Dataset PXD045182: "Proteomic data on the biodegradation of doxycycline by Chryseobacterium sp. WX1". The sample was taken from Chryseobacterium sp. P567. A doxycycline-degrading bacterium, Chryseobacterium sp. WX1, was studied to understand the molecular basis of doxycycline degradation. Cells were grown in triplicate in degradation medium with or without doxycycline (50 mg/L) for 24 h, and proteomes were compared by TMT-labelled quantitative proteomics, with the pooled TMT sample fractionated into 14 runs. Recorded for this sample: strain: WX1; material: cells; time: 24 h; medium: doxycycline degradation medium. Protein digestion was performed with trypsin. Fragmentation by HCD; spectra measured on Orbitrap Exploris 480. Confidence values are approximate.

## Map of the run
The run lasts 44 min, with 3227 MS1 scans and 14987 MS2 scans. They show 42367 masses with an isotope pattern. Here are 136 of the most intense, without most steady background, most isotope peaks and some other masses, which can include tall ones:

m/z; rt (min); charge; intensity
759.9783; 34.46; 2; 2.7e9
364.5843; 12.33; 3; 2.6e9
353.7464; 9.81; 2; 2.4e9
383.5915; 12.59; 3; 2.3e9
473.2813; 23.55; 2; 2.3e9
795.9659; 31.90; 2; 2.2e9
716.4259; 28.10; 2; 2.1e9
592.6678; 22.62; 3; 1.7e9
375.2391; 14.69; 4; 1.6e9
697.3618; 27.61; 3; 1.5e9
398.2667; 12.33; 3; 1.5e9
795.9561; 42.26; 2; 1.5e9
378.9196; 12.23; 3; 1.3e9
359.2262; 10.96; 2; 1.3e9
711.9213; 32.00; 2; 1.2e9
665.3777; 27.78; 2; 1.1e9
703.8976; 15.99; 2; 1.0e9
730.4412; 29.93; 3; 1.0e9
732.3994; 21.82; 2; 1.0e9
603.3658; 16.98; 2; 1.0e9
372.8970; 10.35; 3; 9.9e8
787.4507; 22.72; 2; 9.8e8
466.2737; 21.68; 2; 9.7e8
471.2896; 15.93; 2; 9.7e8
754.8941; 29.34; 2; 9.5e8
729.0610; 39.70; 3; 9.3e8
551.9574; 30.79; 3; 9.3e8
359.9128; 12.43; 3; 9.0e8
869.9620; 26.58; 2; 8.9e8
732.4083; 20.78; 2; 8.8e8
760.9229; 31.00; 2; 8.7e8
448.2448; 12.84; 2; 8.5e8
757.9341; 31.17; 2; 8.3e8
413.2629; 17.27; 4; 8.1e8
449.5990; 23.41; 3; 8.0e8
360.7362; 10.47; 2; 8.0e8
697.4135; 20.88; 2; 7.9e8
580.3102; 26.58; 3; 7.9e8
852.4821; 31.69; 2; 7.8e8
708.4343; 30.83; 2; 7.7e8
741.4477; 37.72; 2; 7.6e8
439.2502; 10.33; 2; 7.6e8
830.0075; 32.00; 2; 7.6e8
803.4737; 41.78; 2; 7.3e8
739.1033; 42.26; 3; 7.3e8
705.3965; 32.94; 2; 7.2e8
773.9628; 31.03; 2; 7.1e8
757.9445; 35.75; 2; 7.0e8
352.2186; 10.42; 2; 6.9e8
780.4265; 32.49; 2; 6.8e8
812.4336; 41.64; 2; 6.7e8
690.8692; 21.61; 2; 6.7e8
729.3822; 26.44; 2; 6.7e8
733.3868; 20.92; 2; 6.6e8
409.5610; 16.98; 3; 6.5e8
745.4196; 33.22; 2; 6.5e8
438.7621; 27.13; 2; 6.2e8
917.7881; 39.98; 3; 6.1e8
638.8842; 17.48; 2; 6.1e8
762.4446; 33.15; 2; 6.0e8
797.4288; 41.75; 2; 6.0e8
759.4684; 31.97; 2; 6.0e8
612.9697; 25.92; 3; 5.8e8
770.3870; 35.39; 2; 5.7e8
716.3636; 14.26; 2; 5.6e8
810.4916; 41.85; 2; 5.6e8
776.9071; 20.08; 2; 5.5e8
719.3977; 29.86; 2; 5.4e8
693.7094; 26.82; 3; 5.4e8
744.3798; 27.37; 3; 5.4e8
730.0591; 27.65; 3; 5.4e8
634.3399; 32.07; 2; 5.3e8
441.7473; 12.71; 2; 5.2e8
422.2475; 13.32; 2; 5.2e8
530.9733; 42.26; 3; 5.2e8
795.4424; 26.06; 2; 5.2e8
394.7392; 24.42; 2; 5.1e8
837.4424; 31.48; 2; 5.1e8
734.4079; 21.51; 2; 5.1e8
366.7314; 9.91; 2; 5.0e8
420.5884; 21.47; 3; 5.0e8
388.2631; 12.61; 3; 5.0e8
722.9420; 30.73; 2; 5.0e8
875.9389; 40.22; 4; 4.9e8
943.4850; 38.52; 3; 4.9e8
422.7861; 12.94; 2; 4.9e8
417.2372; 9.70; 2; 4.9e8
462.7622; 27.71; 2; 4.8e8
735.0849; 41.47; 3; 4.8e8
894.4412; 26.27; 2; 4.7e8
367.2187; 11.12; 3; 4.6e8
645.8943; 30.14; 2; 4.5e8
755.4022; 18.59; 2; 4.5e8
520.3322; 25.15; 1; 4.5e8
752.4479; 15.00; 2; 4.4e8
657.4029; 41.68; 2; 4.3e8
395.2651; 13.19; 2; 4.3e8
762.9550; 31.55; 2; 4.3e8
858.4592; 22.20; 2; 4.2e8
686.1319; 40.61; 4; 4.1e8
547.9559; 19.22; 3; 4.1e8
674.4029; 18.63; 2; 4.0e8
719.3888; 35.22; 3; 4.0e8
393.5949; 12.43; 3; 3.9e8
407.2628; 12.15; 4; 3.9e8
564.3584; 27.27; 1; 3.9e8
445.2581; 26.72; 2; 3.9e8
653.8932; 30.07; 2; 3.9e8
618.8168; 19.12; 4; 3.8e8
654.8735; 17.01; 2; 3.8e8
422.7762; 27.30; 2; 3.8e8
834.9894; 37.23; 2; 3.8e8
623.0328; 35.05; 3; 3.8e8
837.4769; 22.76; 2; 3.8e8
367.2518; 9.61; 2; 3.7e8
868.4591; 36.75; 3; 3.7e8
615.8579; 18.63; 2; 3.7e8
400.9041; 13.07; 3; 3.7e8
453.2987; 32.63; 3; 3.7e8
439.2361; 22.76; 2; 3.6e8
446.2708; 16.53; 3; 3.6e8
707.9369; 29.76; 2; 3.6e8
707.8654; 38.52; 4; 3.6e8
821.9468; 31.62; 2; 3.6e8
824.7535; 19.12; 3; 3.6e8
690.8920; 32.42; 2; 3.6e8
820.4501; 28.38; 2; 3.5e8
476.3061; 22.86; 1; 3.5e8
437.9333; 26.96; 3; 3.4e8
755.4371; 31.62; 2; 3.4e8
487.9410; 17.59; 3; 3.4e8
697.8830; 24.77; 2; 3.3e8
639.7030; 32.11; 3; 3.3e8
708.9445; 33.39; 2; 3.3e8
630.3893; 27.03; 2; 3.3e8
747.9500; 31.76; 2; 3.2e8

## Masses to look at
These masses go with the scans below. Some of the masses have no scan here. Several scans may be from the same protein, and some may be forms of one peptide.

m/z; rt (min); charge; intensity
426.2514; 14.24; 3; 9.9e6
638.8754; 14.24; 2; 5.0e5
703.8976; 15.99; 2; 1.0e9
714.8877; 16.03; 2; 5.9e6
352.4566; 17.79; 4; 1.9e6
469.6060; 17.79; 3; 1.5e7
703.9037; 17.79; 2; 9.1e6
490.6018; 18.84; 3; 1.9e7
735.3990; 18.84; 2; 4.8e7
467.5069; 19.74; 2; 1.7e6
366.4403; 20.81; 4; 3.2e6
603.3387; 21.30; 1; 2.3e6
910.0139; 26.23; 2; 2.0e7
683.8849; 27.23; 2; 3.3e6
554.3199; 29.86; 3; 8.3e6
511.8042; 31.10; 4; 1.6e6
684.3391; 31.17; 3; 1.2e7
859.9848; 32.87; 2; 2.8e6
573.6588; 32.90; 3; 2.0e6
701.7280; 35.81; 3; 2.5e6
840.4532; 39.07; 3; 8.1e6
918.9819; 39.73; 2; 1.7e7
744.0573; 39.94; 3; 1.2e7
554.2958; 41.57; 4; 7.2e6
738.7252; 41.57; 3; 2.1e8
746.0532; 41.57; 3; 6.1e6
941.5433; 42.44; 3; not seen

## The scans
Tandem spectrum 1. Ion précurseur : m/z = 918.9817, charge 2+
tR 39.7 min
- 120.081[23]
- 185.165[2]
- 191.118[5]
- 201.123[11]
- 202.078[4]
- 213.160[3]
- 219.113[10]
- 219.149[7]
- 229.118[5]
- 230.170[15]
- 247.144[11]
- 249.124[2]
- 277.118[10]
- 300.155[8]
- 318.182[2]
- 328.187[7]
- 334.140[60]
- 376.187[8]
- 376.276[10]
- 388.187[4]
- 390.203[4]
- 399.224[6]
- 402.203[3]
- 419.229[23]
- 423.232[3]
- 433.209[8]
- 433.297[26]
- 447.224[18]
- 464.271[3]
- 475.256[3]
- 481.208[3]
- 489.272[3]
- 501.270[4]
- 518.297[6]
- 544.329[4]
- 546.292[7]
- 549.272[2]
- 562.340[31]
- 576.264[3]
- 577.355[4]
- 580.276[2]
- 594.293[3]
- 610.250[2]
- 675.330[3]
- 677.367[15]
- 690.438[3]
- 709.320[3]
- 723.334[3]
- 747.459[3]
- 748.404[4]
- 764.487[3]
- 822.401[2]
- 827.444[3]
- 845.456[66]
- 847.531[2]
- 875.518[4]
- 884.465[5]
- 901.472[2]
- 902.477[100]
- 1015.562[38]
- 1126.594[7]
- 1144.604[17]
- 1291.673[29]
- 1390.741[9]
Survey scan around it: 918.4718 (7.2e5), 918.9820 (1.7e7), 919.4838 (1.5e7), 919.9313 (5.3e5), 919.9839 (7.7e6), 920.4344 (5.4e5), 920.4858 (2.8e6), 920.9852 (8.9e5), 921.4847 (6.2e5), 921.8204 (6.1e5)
Best match: FADIVFEIGPADEGK[+229.1629]
Confidence: weak, 50%
Other candidates: FADIVFELGPADEGK[+229.1629] (weak, 50%)
Ions assigned, assuming the first: [(120.081, "imm(F)"), (185.165, "int IV-CO"), (191.118, "a2"), (201.123, "int DI-CO"), (213.160, "int IV"), (219.113, "b2"), (219.149, "int VF-CO"), (229.118, "int DI"), (230.170, "cleaved tag"), (247.144, "int VF"), (249.124, "int FE-CO"), (277.118, "int FE"), (300.155, "int ADI"), (328.187, "int DIV"), (334.140, "b3"), (376.187, "int VFE"), (376.276, "y1"), (390.203, "int FEI"), (399.224, "int ADIV"), (419.229, "a4"), (433.297, "y2"), (447.224, "b4"), (475.256, "int DIVF"), (489.272, "int IVFE"), (518.297, "a5"), (544.329, "y3-H2O"), (546.292, "b5"), (562.340, "y3"), (677.367, "y4"), (748.404, "y5"), (822.401, "b7"), (827.444, "y6-H2O"), (845.456, "y6"), (884.465, "y7-H2O"), (902.477, "y7"), (1015.562, "y8"), (1126.594, "y9-H2O"), (1144.604, "y9"), (1291.673, "y10"), (1390.741, "y11")]

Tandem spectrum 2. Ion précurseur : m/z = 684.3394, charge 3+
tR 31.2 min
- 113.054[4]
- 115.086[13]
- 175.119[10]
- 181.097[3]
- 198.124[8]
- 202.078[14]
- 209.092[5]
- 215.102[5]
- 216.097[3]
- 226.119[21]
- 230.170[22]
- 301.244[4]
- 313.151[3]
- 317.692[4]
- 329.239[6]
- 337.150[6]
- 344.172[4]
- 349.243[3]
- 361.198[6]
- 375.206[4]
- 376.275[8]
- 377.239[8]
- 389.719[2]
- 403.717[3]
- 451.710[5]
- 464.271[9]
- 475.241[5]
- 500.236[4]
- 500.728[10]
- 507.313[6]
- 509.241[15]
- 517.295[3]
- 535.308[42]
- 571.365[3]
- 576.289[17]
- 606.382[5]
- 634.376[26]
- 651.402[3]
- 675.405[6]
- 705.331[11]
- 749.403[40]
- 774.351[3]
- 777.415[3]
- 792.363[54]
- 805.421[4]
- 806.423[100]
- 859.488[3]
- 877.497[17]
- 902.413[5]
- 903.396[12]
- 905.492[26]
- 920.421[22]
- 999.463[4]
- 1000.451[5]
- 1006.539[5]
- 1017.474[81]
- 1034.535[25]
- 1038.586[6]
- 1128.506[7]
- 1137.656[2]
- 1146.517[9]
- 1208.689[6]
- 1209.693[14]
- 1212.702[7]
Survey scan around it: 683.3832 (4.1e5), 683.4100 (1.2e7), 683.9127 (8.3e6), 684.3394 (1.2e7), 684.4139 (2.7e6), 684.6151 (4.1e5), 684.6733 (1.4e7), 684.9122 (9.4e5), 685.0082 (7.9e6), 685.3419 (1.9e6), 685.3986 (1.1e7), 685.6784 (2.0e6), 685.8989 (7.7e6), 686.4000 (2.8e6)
Best match: [+229.1629]-FSAVDGVEPQSETNWR
Confidence: very strong, 99%
Ions assigned: [(175.119, "y1"), (198.124, "int PQ-CO"), (215.102, "int VD"), (216.097, "int QS"), (226.119, "int PQ"), (230.170, "cleaved tag"), (313.151, "int PQS"), (344.172, "y2-NH3"), (349.243, "a1"), (361.198, "y2"), (377.239, "b1"), (451.710, "y7-H2O²⁺"), (464.271, "b2"), (475.241, "y3"), (500.236, "y8-H2O²⁺"), (500.728, "y8-NH3²⁺"), (507.313, "a3"), (509.241, "y8²⁺"), (517.295, "b3-H2O"), (535.308, "b3"), (576.289, "y4"), (606.382, "a4"), (634.376, "b4"), (705.331, "y5"), (749.403, "b5"), (774.351, "y6-H2O"), (792.363, "y6"), (806.423, "b6"), (877.497, "a7"), (902.413, "y7-H2O"), (903.396, "y7-NH3"), (905.492, "b7"), (920.421, "y7"), (999.463, "y8-H2O"), (1000.451, "y8-NH3"), (1006.539, "a8"), (1017.474, "y8"), (1034.535, "b8"), (1128.506, "y9-H2O"), (1146.517, "y9")]

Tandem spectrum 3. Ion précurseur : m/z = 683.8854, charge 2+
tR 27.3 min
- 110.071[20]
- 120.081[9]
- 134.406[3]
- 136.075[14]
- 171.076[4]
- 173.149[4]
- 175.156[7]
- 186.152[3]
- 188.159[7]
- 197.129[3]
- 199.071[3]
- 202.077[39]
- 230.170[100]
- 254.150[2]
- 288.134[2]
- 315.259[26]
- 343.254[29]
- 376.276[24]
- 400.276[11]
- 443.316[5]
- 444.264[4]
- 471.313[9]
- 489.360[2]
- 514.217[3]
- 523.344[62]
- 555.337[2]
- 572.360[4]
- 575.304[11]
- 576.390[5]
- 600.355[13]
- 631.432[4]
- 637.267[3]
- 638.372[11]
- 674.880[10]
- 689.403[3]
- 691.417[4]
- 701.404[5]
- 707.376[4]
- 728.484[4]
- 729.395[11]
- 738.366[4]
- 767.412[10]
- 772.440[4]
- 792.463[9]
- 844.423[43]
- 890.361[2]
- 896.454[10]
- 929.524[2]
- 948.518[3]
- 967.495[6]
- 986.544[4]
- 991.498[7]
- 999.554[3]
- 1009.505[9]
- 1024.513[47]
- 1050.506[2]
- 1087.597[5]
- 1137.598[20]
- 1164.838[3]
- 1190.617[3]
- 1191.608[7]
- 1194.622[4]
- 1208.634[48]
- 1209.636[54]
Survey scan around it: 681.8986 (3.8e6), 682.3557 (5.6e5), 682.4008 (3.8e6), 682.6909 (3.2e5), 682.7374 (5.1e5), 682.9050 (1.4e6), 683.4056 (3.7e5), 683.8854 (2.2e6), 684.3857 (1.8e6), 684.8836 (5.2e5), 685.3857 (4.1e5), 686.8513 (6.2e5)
Best match: [+229.1629]-IGAEEDFK[+229.1629]
Confidence: very strong, 99%
Ions assigned: [(120.081, "imm(F)"), (230.170, "cleaved tag"), (315.259, "a1"), (343.254, "b1"), (376.276, "y1"), (400.276, "b2"), (443.316, "a3"), (471.313, "b3"), (523.344, "y2"), (572.360, "a4"), (600.355, "b4"), (638.372, "y3"), (674.880, "parent-H2O²⁺"), (701.404, "a5"), (729.395, "b5"), (767.412, "y4"), (844.423, "b6"), (896.454, "y5"), (967.495, "y6"), (991.498, "b7"), (1024.513, "y7")]

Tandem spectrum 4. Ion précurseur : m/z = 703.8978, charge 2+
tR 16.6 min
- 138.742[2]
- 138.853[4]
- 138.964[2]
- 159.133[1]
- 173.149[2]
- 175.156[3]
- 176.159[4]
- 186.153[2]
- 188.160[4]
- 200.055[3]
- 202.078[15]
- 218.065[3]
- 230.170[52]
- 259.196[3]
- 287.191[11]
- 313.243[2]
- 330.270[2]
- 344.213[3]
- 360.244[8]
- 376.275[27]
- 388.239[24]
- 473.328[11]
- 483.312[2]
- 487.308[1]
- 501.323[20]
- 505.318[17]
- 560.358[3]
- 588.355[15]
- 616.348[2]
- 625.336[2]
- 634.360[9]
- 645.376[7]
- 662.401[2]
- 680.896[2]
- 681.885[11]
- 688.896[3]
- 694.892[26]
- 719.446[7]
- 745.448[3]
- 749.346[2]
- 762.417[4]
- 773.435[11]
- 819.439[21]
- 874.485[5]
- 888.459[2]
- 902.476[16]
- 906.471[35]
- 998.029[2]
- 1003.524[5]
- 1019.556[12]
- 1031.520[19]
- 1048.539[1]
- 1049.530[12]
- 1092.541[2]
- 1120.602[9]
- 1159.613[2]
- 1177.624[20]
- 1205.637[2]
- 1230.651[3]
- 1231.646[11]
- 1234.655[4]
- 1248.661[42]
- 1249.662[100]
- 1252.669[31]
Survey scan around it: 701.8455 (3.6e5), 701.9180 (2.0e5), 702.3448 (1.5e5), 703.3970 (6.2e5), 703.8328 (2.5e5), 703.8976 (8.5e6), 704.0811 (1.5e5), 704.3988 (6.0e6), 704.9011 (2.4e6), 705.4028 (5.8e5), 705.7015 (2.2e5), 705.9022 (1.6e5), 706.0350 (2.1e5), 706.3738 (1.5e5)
Best match: [+229.1629]-GTISGQEEK[+229.1629]
Confidence: very strong, 99%
Ions assigned: [(230.170, "cleaved tag"), (259.196, "a1"), (287.191, "b1"), (360.244, "a2"), (376.275, "y1"), (388.239, "b2"), (473.328, "a3"), (483.312, "b3-H2O"), (487.308, "y2-H2O"), (501.323, "b3"), (505.318, "y2"), (560.358, "a4"), (588.355, "b4"), (616.348, "y3-H2O"), (634.360, "y3"), (645.376, "b5"), (694.892, "parent-H2O²⁺"), (762.417, "y4"), (773.435, "b6"), (819.439, "y5"), (874.485, "a7"), (888.459, "y6-H2O"), (902.476, "b7"), (906.471, "y6"), (1003.524, "a8"), (1019.556, "y7"), (1031.520, "b8"), (1120.602, "y8")]

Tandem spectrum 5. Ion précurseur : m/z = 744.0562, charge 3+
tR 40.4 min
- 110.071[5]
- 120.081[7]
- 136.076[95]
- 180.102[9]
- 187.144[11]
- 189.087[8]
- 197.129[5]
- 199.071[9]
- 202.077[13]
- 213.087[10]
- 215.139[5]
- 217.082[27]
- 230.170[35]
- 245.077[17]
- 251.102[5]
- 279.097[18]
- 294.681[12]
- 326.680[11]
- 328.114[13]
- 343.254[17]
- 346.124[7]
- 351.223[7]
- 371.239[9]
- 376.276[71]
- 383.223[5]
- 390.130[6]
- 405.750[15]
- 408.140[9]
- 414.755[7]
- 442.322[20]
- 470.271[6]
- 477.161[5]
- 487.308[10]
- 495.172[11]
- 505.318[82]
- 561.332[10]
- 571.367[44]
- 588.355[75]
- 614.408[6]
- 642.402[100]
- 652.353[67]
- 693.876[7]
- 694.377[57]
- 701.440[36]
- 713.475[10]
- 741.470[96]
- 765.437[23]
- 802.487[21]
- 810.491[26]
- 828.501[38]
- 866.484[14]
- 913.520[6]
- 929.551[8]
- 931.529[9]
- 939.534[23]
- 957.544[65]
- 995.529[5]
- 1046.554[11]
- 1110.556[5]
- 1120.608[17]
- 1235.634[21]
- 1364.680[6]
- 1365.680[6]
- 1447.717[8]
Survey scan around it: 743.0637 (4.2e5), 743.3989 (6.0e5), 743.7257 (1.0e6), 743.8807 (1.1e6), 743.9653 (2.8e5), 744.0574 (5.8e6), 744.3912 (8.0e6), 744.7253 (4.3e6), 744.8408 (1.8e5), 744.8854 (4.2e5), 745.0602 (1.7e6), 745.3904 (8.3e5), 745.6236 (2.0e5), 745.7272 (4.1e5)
Best match: [+229.1629]-LVEAVSEYDETLM[+15.9949]EK[+229.1629]
Confidence: very strong, 99%
Ions assigned: [(136.076, "imm(Y)"), (187.144, "int TL-CO"), (189.087, "int SE-CO"), (197.129, "int TL-H2O"), (199.071, "int SE-H2O"), (215.139, "int TL"), (217.082, "int SE"), (230.170, "cleaved tag"), (245.077, "int DE"), (251.102, "int YD-CO"), (279.097, "int YD"), (294.681, "y3-CH4SO²⁺"), (326.680, "y3²⁺"), (328.114, "int DET-H2O"), (343.254, "b1"), (346.124, "int DET"), (351.223, "y4-CH4SO²⁺"), (376.276, "y1"), (383.223, "y4²⁺"), (390.130, "int EYD-H2O"), (408.140, "int EYD"), (442.322, "b2"), (487.308, "y2-H2O"), (495.172, "int SEYD"), (505.318, "y2"), (571.367, "b3"), (588.355, "y3-CH4SO"), (614.408, "a4"), (642.402, "b4"), (652.353, "y3"), (701.440, "y4-CH4SO"), (713.475, "a5"), (741.470, "b5"), (765.437, "y4"), (802.487, "y5-CH4SO"), (810.491, "b6-H2O"), (828.501, "b6"), (866.484, "y5"), (929.551, "a7"), (931.529, "y6-CH4SO"), (939.534, "b7-H2O"), (957.544, "b7"), (995.529, "y6"), (1046.554, "y7-CH4SO"), (1110.556, "y7"), (1120.608, "b8"), (1235.634, "b9"), (1364.680, "b10"), (1365.680, "b10 13C"), (1447.717, "b11-H2O")]

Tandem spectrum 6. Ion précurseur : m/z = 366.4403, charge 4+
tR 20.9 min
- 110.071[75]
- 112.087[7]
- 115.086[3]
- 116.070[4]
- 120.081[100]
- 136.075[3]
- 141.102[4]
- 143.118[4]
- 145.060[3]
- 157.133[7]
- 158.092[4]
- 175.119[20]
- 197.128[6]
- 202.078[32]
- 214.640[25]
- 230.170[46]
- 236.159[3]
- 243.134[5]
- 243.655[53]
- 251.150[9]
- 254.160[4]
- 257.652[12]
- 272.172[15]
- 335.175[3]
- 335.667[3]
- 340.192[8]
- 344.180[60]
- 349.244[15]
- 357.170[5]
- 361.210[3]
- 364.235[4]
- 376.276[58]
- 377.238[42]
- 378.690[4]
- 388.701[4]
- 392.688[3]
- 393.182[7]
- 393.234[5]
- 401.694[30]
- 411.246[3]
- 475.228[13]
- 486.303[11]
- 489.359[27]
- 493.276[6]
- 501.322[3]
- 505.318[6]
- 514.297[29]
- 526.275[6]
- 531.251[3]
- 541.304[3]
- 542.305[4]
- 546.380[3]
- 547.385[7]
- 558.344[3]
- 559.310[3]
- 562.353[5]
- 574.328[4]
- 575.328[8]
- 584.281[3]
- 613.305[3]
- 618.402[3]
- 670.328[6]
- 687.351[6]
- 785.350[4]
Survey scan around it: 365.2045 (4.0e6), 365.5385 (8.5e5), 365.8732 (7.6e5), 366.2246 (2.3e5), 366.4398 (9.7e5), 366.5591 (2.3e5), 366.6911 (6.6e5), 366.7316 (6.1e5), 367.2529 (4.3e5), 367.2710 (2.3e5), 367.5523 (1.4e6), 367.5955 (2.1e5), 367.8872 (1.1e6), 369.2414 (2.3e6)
Best match: [+229.1629]-FHFN[+0.9840]GSDRPR
Confidence: very strong, 99%
Ions assigned: [(110.071, "imm(H)"), (112.087, "imm(R-NH3)"), (120.081, "imm(F)"), (145.060, "int GS"), (158.092, "y1-NH3"), (175.119, "y1"), (214.640, "y3²⁺"), (230.170, "cleaved tag"), (254.160, "y2-H2O"), (257.652, "b2²⁺"), (272.172, "y2"), (335.175, "y6-H2O²⁺"), (335.667, "y6-NH3²⁺"), (344.180, "y6²⁺"), (349.244, "a1"), (377.238, "b1"), (388.701, "b4²⁺"), (392.688, "y7-H2O²⁺"), (393.182, "y7-NH3²⁺"), (401.694, "y7²⁺"), (411.246, "y3-NH3"), (475.228, "y8²⁺"), (486.303, "a2"), (514.297, "b2"), (526.275, "y4-NH3"), (613.305, "y5-NH3"), (670.328, "y6-NH3"), (687.351, "y6"), (785.350, "y7-NH3")]

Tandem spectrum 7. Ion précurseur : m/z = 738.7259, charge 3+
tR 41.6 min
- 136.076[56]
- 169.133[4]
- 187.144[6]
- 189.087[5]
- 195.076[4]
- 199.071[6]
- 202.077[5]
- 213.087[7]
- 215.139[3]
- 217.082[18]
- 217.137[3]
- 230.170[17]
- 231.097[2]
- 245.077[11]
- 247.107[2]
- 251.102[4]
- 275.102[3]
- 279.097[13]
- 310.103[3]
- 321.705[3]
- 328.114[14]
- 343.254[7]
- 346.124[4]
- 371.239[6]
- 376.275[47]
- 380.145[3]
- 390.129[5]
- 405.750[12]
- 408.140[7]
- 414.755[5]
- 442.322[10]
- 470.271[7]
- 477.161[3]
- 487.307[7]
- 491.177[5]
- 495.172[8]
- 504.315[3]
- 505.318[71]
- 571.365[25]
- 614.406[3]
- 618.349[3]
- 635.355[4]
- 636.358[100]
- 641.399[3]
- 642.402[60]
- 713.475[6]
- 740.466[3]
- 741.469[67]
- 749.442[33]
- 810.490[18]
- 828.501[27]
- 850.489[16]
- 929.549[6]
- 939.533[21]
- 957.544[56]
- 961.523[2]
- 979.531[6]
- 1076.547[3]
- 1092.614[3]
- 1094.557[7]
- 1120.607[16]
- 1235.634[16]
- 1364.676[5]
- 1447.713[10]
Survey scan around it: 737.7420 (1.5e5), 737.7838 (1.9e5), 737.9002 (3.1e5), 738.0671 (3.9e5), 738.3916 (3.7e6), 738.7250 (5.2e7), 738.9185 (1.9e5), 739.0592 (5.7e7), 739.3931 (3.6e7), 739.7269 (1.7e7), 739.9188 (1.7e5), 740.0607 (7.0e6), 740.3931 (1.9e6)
Against scan 5, this peptide measures about 15.99 Da lighter. Recurring here: scan 5's b5, b6, b7, b8, b9, b10, y1 and y2. Moved by the same mass: that scan's y3 to 636.358, y4 to 749.442, y5 to 850.489, y6 to 979.531, y7 to 1094.557.
Best match: [+229.1629]-LVEAVSEYDETLMEK[+229.1629]
Confidence: very strong, 99%
Ions assigned: [(136.076, "imm(Y)"), (187.144, "int TL-CO"), (189.087, "int SE-CO"), (199.071, "int SE-H2O"), (213.087, "int ET-H2O"), (215.139, "int TL"), (217.082, "int SE"), (230.170, "cleaved tag"), (231.097, "int ET"), (245.077, "int DE"), (251.102, "int YD-CO"), (279.097, "int YD"), (328.114, "int DET-H2O"), (343.254, "b1"), (346.124, "int DET"), (376.275, "y1"), (380.145, "int SEY"), (390.129, "int EYD-H2O"), (408.140, "int EYD"), (442.322, "b2"), (487.307, "y2-H2O"), (495.172, "int SEYD"), (505.318, "y2"), (571.365, "b3"), (614.406, "a4"), (618.349, "y3-H2O"), (636.358, "y3"), (642.402, "b4"), (713.475, "a5"), (741.469, "b5"), (749.442, "y4"), (810.490, "b6-H2O"), (828.501, "b6"), (850.489, "y5"), (929.549, "a7"), (939.533, "b7-H2O"), (957.544, "b7"), (961.523, "y6-H2O"), (979.531, "y6"), (1076.547, "y7-H2O"), (1092.614, "a8"), (1094.557, "y7"), (1120.607, "b8"), (1235.634, "b9"), (1364.676, "b10"), (1447.713, "b11-H2O")]

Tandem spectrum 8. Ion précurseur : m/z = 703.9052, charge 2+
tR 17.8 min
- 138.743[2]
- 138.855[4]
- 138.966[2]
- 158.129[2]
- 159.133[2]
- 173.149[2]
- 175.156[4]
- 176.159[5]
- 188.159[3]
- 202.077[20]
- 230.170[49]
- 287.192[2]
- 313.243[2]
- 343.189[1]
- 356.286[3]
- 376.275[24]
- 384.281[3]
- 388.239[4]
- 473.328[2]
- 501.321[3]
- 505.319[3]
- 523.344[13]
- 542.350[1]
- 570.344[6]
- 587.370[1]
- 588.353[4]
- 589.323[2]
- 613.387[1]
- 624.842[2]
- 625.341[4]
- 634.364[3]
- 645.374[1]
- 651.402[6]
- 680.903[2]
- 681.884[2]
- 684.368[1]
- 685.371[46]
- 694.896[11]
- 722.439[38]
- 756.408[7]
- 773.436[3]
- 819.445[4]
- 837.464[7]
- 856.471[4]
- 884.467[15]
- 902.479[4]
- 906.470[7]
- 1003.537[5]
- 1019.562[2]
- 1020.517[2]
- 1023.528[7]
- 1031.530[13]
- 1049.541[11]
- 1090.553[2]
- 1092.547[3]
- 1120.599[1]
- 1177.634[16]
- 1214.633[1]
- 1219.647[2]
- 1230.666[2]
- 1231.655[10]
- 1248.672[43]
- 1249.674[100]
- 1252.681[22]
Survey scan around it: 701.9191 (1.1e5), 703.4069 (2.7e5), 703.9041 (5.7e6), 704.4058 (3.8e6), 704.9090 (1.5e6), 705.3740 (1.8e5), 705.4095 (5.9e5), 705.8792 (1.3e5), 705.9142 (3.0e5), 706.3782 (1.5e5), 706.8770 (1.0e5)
Same precursor as scan 4. Shared peaks include that scan's b8, y1, y2, y3, y5, y6, y7 and y8.
Best match: [+229.1629]-GTISGQEEK[+229.1629]
Confidence: strong, 90%
Ions assigned: [(230.170, "cleaved tag"), (287.192, "b1"), (376.275, "y1"), (388.239, "b2"), (473.328, "a3"), (501.321, "b3"), (505.319, "y2"), (570.344, "b4-H2O"), (588.353, "b4"), (634.364, "y3"), (645.374, "b5"), (694.896, "parent-H2O²⁺"), (756.408, "b6-NH3"), (773.436, "b6"), (819.445, "y5"), (884.467, "b7-H2O"), (902.479, "b7"), (906.470, "y6"), (1019.562, "y7"), (1031.530, "b8"), (1120.599, "y8")]

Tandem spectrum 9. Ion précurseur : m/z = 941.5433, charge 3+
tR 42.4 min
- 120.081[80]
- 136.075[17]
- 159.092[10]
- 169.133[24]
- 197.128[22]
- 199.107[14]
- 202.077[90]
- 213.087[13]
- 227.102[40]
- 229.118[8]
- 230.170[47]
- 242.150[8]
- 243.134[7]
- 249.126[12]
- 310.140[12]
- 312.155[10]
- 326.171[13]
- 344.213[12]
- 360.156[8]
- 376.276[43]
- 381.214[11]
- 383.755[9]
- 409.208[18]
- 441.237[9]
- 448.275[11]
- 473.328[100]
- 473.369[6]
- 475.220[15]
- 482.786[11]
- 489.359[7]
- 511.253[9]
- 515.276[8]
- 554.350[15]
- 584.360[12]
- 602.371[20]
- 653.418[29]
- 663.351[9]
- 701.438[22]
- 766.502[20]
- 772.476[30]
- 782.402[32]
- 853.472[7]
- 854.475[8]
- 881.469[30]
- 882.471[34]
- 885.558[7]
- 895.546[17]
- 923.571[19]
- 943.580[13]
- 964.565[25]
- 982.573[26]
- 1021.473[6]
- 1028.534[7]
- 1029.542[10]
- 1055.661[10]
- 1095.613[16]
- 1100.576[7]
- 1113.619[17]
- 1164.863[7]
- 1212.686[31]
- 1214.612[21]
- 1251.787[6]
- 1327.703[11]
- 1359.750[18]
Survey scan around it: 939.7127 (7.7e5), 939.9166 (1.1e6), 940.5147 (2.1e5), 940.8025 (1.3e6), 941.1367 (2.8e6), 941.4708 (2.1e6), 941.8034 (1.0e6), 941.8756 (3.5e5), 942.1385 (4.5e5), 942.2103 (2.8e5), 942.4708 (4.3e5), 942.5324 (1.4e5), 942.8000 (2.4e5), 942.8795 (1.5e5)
Best match: [+229.1629]-NPIVLESMVFPDPVIGIAVEPK[+229.1629]
Confidence: very strong, 99%
Ions assigned: [(120.081, "imm(F)"), (169.133, "int PV-CO"), (197.128, "int PV"), (199.107, "int EP-CO"), (213.087, "int PD"), (227.102, "int EP"), (229.118, "int VE"), (230.170, "cleaved tag"), (242.150, "int GIA"), (243.134, "int LE"), (310.140, "int PDP"), (312.155, "int DPV"), (326.171, "int VEP"), (344.213, "b1"), (360.156, "int FPD"), (376.276, "y1"), (409.208, "int PDPV"), (473.328, "y2"), (554.350, "b3"), (584.360, "y3-H2O"), (602.371, "y3"), (653.418, "b4"), (701.438, "y4"), (766.502, "b5"), (772.476, "y5"), (885.558, "y6"), (895.546, "b6"), (964.565, "b7-H2O"), (982.573, "b7"), (1055.661, "y8"), (1095.613, "b8-H2O"), (1113.619, "b8"), (1212.686, "b9"), (1251.787, "y10"), (1359.750, "b10")]

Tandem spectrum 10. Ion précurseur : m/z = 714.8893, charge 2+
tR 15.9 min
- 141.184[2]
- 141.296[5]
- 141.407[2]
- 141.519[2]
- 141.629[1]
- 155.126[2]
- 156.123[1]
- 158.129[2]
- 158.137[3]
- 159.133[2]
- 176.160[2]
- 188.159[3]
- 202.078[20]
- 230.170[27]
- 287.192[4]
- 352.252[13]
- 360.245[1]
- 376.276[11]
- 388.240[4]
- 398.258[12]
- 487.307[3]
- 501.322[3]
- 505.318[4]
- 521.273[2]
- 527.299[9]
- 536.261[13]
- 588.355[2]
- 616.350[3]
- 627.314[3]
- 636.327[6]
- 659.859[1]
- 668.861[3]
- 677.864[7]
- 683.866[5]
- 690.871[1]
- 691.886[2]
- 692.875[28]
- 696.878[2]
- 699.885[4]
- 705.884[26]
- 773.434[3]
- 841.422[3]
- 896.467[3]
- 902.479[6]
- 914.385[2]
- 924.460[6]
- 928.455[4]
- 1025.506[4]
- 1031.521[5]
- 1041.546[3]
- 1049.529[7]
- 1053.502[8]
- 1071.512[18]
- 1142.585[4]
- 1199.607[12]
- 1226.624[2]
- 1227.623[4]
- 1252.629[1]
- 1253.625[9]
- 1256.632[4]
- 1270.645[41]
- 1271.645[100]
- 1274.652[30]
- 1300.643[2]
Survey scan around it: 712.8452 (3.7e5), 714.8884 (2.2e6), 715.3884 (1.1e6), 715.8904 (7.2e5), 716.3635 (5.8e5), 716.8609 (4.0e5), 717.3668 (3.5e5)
Compared with scan 8, the neutral mass is about 21.97 Da heavier. Shared peaks include that scan's b1, b2, b3, b4, b6, b7 and y1. Moved by the same mass: that scan's b8 to 1053.502, y2 to 527.299, y5 to 841.422, y6 to 928.455, y7 to 1041.546.
Best match: [+229.1629]-GTISGQEEK[+229.1629] with a sodium ion in place of a proton (+21.982 Da); the site is not settled
Confidence: strong, 90%
Ions assigned: [(230.170, "cleaved tag"), (287.192, "b1"), (360.245, "a2"), (376.276, "y1"), (388.240, "b2"), (501.322, "b3"), (521.273, "y7²⁺"), (527.299, "y2"), (588.355, "b4"), (705.884, "parent-H2O²⁺"), (773.434, "b6"), (841.422, "y5"), (902.479, "b7"), (928.455, "y6"), (1025.506, "a8"), (1041.546, "y7"), (1053.502, "b8"), (1142.585, "y8")]

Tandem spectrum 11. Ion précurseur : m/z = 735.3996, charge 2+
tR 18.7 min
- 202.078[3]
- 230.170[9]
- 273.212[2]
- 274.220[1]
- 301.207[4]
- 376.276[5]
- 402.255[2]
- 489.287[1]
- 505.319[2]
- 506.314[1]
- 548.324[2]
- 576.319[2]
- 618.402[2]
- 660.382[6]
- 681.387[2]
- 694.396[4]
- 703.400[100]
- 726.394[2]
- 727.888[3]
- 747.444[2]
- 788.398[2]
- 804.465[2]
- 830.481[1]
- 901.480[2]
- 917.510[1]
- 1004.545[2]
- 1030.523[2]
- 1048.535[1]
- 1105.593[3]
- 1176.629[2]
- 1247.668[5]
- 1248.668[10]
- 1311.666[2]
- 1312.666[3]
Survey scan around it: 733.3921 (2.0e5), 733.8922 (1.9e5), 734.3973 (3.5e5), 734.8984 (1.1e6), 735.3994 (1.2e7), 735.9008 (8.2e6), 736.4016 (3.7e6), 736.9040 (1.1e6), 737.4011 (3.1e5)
Best match: [+229.1629]-ATSSM[+15.9949]ELEK[+229.1629]
Confidence: strong, 90%
Ions assigned: [(230.170, "cleaved tag"), (273.212, "a1"), (301.207, "b1"), (376.276, "y1"), (402.255, "b2"), (489.287, "b3"), (505.319, "y2"), (548.324, "a4"), (576.319, "b4"), (618.402, "y3"), (703.400, "parent-CH4SO²⁺"), (726.394, "parent-H2O²⁺"), (747.444, "y4"), (788.398, "b6-CH4SO"), (830.481, "y5-CH4SO"), (901.480, "b7-CH4SO"), (917.510, "y6-CH4SO"), (1004.545, "y7-CH4SO"), (1030.523, "b8-CH4SO"), (1105.593, "y8-CH4SO")]

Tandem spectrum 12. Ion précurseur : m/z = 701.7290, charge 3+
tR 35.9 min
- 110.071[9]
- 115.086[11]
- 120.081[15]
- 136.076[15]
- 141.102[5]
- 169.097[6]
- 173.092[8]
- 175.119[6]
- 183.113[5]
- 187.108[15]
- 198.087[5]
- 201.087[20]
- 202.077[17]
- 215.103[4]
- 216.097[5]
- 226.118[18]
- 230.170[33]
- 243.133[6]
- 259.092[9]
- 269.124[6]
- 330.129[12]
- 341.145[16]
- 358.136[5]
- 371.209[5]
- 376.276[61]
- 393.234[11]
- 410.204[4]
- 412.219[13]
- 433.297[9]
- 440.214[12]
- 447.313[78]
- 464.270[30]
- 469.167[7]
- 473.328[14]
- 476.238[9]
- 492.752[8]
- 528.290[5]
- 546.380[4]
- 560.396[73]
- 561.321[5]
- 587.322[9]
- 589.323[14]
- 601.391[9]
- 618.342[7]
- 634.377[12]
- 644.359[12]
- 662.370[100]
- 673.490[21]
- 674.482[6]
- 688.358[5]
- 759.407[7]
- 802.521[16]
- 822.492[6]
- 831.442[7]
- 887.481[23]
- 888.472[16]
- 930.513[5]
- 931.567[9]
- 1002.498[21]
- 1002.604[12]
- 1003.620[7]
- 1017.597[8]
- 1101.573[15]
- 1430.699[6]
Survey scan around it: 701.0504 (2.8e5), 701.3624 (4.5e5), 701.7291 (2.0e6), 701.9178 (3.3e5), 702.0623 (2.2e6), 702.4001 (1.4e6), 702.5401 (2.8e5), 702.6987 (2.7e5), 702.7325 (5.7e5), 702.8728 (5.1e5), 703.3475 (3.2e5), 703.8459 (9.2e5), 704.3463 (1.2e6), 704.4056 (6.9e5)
Best match: [+229.1629]-YAPTPQN[+0.9840]VAEEIIAK[+229.1629]
Confidence: moderate, 80%
Other candidates: [+229.1629]-YAPTPQ[+0.9840]NVAEEIIAK[+229.1629] (very weak, 15%)
Ions assigned, assuming the first: [(136.076, "imm(Y)"), (141.102, "int AP-CO"), (169.097, "int AP"), (173.092, "int AE-CO"), (187.108, "int N[+0.9840]V-CO"), (201.087, "int AE"), (215.103, "int N[+0.9840]V"), (226.118, "int PQ"), (230.170, "cleaved tag"), (243.133, "int EI"), (259.092, "int EE"), (330.129, "int AEE"), (341.145, "int PQN[+0.9840]"), (376.276, "y1"), (393.234, "b1"), (440.214, "int PQN[+0.9840]V"), (447.313, "y2"), (464.270, "b2"), (560.396, "y3"), (561.321, "b3"), (634.377, "a4"), (644.359, "b4-H2O"), (662.370, "b4"), (802.521, "y5"), (887.481, "b6"), (931.567, "y6"), (1002.604, "y7"), (1101.573, "b8"), (1430.699, "b11")]

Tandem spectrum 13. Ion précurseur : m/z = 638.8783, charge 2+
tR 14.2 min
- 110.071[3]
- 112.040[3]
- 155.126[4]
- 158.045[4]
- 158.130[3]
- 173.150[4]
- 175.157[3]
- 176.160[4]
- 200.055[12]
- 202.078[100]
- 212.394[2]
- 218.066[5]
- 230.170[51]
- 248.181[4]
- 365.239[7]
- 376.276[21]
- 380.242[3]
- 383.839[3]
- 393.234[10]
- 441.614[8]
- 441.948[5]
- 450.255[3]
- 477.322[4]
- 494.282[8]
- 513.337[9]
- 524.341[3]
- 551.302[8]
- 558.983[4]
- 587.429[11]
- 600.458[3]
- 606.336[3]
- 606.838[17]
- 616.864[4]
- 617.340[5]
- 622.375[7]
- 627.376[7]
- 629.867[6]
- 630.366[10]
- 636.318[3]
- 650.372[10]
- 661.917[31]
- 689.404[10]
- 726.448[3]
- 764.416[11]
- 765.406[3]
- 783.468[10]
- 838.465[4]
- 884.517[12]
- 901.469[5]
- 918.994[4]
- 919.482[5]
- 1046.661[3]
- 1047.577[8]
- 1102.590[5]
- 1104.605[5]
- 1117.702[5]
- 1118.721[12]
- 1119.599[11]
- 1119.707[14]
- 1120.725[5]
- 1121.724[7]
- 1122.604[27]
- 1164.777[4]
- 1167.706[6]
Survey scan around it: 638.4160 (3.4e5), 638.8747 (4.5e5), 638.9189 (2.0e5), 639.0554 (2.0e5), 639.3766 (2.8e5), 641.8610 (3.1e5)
Best match: [+229.1629]-YTGVNHK[+229.1629]
Confidence: strong, 90%
Ions assigned: [(110.071, "imm(H)"), (230.170, "cleaved tag"), (365.239, "a1"), (376.276, "y1"), (393.234, "b1"), (494.282, "b2"), (513.337, "y2"), (551.302, "b3"), (622.375, "a4"), (627.376, "y3"), (629.867, "parent-H2O²⁺"), (630.366, "parent-NH3²⁺"), (650.372, "b4"), (726.448, "y4"), (764.416, "b5"), (783.468, "y5"), (884.517, "y6"), (901.469, "b6")]

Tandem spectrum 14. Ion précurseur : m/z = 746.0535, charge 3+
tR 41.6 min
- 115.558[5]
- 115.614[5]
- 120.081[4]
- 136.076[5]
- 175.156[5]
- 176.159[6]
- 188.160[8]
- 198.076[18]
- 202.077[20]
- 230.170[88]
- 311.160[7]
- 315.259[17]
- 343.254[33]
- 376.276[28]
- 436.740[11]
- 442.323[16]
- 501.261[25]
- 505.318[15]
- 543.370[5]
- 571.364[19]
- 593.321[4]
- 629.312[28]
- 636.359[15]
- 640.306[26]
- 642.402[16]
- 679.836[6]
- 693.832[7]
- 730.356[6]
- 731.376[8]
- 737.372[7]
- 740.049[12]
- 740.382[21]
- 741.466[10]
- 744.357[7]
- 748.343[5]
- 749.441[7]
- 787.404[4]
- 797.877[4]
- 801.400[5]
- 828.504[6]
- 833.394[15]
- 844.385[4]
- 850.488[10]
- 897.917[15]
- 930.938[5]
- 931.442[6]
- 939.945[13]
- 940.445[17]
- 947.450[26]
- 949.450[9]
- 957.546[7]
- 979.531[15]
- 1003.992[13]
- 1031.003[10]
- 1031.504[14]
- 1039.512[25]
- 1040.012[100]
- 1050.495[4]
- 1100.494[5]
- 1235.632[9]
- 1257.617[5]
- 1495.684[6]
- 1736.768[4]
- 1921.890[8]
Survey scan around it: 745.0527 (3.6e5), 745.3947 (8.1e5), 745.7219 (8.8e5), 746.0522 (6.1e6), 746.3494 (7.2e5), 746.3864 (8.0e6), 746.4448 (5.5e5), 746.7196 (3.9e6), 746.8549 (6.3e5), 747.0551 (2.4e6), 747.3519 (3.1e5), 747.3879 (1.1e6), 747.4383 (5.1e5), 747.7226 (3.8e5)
Relative to scan 7, this peptide measures about 21.98 Da heavier. The peaks in common include scan 7's b6, b7, y1, y2, y3, y4, y5 and y6. Shifted by that mass: that scan's b9 to 1257.617.
Best match: [+229.1629]-LVEAVSEYDETLMEK[+229.1629] + a sodium ion in place of a proton (+21.982 Da) (site open)
Confidence: strong, 90%
Ions assigned: [(136.076, "imm(Y)"), (230.170, "cleaved tag"), (315.259, "a1"), (343.254, "b1"), (376.276, "y1"), (442.323, "b2"), (505.318, "y2"), (543.370, "a3"), (571.364, "b3"), (636.359, "y3"), (640.306, "y8²⁺"), (642.402, "b4"), (740.049, "parent-H2O³⁺"), (740.382, "parent-NH3³⁺"), (741.466, "b5"), (748.343, "y10²⁺"), (749.441, "y4"), (797.877, "y11²⁺"), (828.504, "b6"), (833.394, "y12²⁺"), (850.488, "y5"), (897.917, "y13²⁺"), (947.450, "y14²⁺"), (957.546, "b7"), (979.531, "y6"), (1257.617, "b9"), (1495.684, "y10")]

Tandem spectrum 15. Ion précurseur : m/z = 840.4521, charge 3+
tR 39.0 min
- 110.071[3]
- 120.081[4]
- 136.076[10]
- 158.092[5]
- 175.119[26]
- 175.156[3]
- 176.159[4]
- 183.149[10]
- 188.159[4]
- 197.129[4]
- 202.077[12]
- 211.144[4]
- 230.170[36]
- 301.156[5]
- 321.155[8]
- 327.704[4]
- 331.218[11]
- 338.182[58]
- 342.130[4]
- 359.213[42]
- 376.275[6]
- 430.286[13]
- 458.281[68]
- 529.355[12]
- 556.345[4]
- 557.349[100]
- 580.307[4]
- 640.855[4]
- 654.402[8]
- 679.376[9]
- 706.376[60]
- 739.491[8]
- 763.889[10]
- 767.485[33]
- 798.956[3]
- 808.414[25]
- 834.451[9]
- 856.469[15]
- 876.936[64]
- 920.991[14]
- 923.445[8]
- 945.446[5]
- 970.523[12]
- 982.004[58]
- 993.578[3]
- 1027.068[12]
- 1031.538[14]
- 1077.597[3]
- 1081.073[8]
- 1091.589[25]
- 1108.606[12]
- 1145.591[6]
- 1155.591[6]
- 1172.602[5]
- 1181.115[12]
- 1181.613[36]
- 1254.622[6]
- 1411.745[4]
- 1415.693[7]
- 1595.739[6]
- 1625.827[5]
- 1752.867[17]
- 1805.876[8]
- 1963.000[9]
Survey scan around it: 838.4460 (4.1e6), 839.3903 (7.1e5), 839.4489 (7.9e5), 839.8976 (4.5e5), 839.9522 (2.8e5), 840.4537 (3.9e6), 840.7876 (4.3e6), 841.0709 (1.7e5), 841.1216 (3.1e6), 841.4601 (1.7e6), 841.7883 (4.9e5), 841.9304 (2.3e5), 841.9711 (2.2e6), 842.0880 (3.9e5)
Best match: [+229.1629]-EVVPIPEDMK[+229.1629]DEVLEYR
Confidence: very strong, 99%
Ions assigned: [(136.076, "imm(Y)"), (158.092, "y1-NH3"), (175.119, "y1"), (183.149, "int PI-CO"), (197.129, "int VP"), (211.144, "int PI"), (230.170, "cleaved tag"), (321.155, "y2-NH3"), (331.218, "a1"), (338.182, "y2"), (342.130, "int PED"), (359.213, "b1"), (430.286, "a2"), (458.281, "b2"), (529.355, "a3"), (557.349, "b3"), (580.307, "y4"), (640.855, "y8²⁺"), (654.402, "b4"), (679.376, "y5"), (706.376, "y9²⁺"), (739.491, "a5"), (763.889, "y10²⁺"), (767.485, "b5"), (798.956, "b10²⁺"), (808.414, "y6"), (834.451, "parent-H2O³⁺"), (856.469, "b11²⁺"), (876.936, "y12²⁺"), (920.991, "b12²⁺"), (923.445, "y7"), (970.523, "b13²⁺"), (982.004, "y14²⁺"), (993.578, "b7"), (1027.068, "b14²⁺"), (1031.538, "y15²⁺"), (1081.073, "y16²⁺"), (1091.589, "b15²⁺"), (1108.606, "b8"), (1411.745, "y9"), (1752.867, "y12"), (1963.000, "y14")]

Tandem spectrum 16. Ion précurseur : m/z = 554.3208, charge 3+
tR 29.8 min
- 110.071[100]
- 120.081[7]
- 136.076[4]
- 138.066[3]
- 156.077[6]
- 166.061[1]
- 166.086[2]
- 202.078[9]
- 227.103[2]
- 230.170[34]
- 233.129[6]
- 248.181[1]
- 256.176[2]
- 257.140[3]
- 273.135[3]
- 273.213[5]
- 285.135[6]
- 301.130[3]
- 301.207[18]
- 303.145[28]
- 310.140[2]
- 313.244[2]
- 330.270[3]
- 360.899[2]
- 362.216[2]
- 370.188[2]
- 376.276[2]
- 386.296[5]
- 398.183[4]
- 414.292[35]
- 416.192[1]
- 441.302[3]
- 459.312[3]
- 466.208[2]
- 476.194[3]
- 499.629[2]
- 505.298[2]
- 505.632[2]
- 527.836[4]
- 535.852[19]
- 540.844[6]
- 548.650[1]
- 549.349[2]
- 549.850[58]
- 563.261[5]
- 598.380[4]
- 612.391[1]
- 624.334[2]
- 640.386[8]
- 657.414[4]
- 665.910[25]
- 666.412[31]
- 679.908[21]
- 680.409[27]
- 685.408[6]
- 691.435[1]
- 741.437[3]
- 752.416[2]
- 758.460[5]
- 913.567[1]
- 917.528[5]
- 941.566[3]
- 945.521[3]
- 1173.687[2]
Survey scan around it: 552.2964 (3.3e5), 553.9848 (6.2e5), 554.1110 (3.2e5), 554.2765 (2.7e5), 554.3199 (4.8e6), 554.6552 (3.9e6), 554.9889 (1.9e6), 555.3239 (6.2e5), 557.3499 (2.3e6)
Best match: [+229.1629]-ALPETK[+229.1629]PYHF
Confidence: very strong, 99%
Ions assigned: [(110.071, "imm(H)"), (120.081, "imm(F)"), (136.076, "imm(Y)"), (166.086, "y1"), (227.103, "int PE"), (230.170, "cleaved tag"), (273.135, "int YH-CO"), (273.213, "a1"), (285.135, "y2-H2O"), (301.130, "int YH"), (301.207, "b1"), (303.145, "y2"), (386.296, "a2"), (398.183, "int PYH"), (414.292, "b2"), (441.302, "int TK[+229.1629]-H2O"), (459.312, "int TK[+229.1629]"), (466.208, "y3"), (540.844, "b6-H2O²⁺"), (548.650, "parent-NH3³⁺"), (549.850, "b6²⁺"), (563.261, "y4"), (598.380, "b7²⁺"), (612.391, "a4"), (624.334, "y8²⁺"), (640.386, "b4"), (679.908, "b8²⁺"), (680.409, "b8²⁺ 13C"), (685.408, "int PETK[+229.1629]"), (741.437, "b5"), (945.521, "int PETK[+229.1629]PY")]

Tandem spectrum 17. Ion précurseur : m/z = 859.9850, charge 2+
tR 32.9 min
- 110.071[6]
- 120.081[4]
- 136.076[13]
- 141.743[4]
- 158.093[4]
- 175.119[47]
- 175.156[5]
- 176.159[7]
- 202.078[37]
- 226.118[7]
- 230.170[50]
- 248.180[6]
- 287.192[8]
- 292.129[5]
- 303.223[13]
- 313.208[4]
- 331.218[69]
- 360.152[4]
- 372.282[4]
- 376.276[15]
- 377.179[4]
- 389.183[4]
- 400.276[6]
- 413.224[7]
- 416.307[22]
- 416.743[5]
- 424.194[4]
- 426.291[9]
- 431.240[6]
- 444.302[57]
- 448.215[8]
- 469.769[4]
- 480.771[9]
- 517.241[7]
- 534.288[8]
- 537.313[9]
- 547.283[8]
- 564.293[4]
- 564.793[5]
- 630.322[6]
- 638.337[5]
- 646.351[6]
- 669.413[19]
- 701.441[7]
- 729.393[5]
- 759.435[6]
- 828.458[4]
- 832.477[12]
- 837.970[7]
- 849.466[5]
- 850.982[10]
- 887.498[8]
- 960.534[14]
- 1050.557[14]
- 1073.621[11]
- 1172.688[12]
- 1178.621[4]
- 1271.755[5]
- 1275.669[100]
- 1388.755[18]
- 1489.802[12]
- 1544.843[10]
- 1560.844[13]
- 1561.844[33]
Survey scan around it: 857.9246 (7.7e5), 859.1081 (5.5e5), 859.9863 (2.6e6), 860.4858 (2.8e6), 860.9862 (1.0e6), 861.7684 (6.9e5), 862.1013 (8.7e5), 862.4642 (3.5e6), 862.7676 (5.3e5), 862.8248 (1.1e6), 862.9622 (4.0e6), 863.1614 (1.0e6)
Best match: [+229.1629]-TLPQYQLVVASDR
Confidence: very strong, 99%
Ions assigned: [(136.076, "imm(Y)"), (158.093, "y1-NH3"), (175.119, "y1"), (226.118, "int PQ"), (230.170, "cleaved tag"), (292.129, "int QY"), (303.223, "a1"), (331.218, "b1"), (360.152, "y3-NH3"), (377.179, "y3"), (389.183, "int PQY"), (416.307, "a2"), (426.291, "b2-H2O"), (444.302, "b2"), (448.215, "y4"), (517.241, "int PQYQ"), (547.283, "y5"), (630.322, "int PQYQL"), (638.337, "y11²⁺"), (646.351, "y6"), (669.413, "b4"), (729.393, "int PQYQLV"), (759.435, "y7"), (832.477, "b5"), (850.982, "parent-H2O²⁺"), (887.498, "y8"), (960.534, "b6"), (1050.557, "y9"), (1073.621, "b7"), (1172.688, "b8"), (1178.621, "y10"), (1271.755, "b9"), (1275.669, "y11"), (1388.755, "y12"), (1544.843, "b12")]

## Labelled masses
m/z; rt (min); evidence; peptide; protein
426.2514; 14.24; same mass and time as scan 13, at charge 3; [+229.1629]-YTGVNHK[+229.1629]; fusA
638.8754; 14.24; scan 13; [+229.1629]-YTGVNHK[+229.1629]; fusA
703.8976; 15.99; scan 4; [+229.1629]-GTISGQEEK[+229.1629]; fusA
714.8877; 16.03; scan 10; [+229.1629]-GTISGQEEK[+229.1629] + a sodium ion in place of a proton (+21.982 Da) (site open); fusA
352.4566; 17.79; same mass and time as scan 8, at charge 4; [+229.1629]-GTISGQEEK[+229.1629]; fusA
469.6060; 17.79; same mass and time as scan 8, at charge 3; [+229.1629]-GTISGQEEK[+229.1629]; fusA
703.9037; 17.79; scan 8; [+229.1629]-GTISGQEEK[+229.1629]; fusA
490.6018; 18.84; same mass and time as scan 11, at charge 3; [+229.1629]-ATSSM[+15.9949]ELEK[+229.1629]; fusA
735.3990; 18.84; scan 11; [+229.1629]-ATSSM[+15.9949]ELEK[+229.1629]; fusA
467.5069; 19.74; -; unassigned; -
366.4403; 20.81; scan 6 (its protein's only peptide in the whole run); [+229.1629]-FHFN[+0.9840]GSDRPR; Pirin family protein (A0A411DQ38) (rests on one peptide)
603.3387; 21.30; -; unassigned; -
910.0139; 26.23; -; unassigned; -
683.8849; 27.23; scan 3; [+229.1629]-IGAEEDFK[+229.1629]; fusA
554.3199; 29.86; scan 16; [+229.1629]-ALPETK[+229.1629]PYHF; fusA
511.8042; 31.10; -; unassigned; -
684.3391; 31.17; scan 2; [+229.1629]-FSAVDGVEPQSETNWR; fusA
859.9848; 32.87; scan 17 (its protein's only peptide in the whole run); [+229.1629]-TLPQYQLVVASDR; Glycosyltransferase family 1 protein (A0A411DRZ1) (rests on one peptide)
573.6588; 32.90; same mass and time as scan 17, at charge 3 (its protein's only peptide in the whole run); [+229.1629]-TLPQYQLVVASDR; Glycosyltransferase family 1 protein (A0A411DRZ1) (rests on one peptide)
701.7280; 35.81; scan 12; [+229.1629]-YAPTPQN[+0.9840]VAEEIIAK[+229.1629] (site uncertain); a variant or close relative of fusA
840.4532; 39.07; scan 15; [+229.1629]-EVVPIPEDMK[+229.1629]DEVLEYR; fusA
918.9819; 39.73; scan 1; FADIVFEIGPADEGK[+229.1629] (I or L uncertain); fusA
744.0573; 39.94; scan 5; [+229.1629]-LVEAVSEYDETLM[+15.9949]EK[+229.1629]; fusA
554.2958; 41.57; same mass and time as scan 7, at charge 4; [+229.1629]-LVEAVSEYDETLMEK[+229.1629]; fusA
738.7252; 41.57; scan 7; [+229.1629]-LVEAVSEYDETLMEK[+229.1629]; fusA
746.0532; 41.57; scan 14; [+229.1629]-LVEAVSEYDETLMEK[+229.1629], carrying a sodium ion in place of a proton (+21.982 Da) at an undetermined site; fusA
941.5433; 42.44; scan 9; [+229.1629]-NPIVLESMVFPDPVIGIAVEPK[+229.1629]; fusA

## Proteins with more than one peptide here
- Scans 1, 2, 3, 4, 5, 7, 8, 9, 10, 11, 12, 13, 14, 15 and 16: 11 peptides of Elongation factor G (fusA, A0A411DNN3, Chryseobacterium indologenes) or of its close relatives.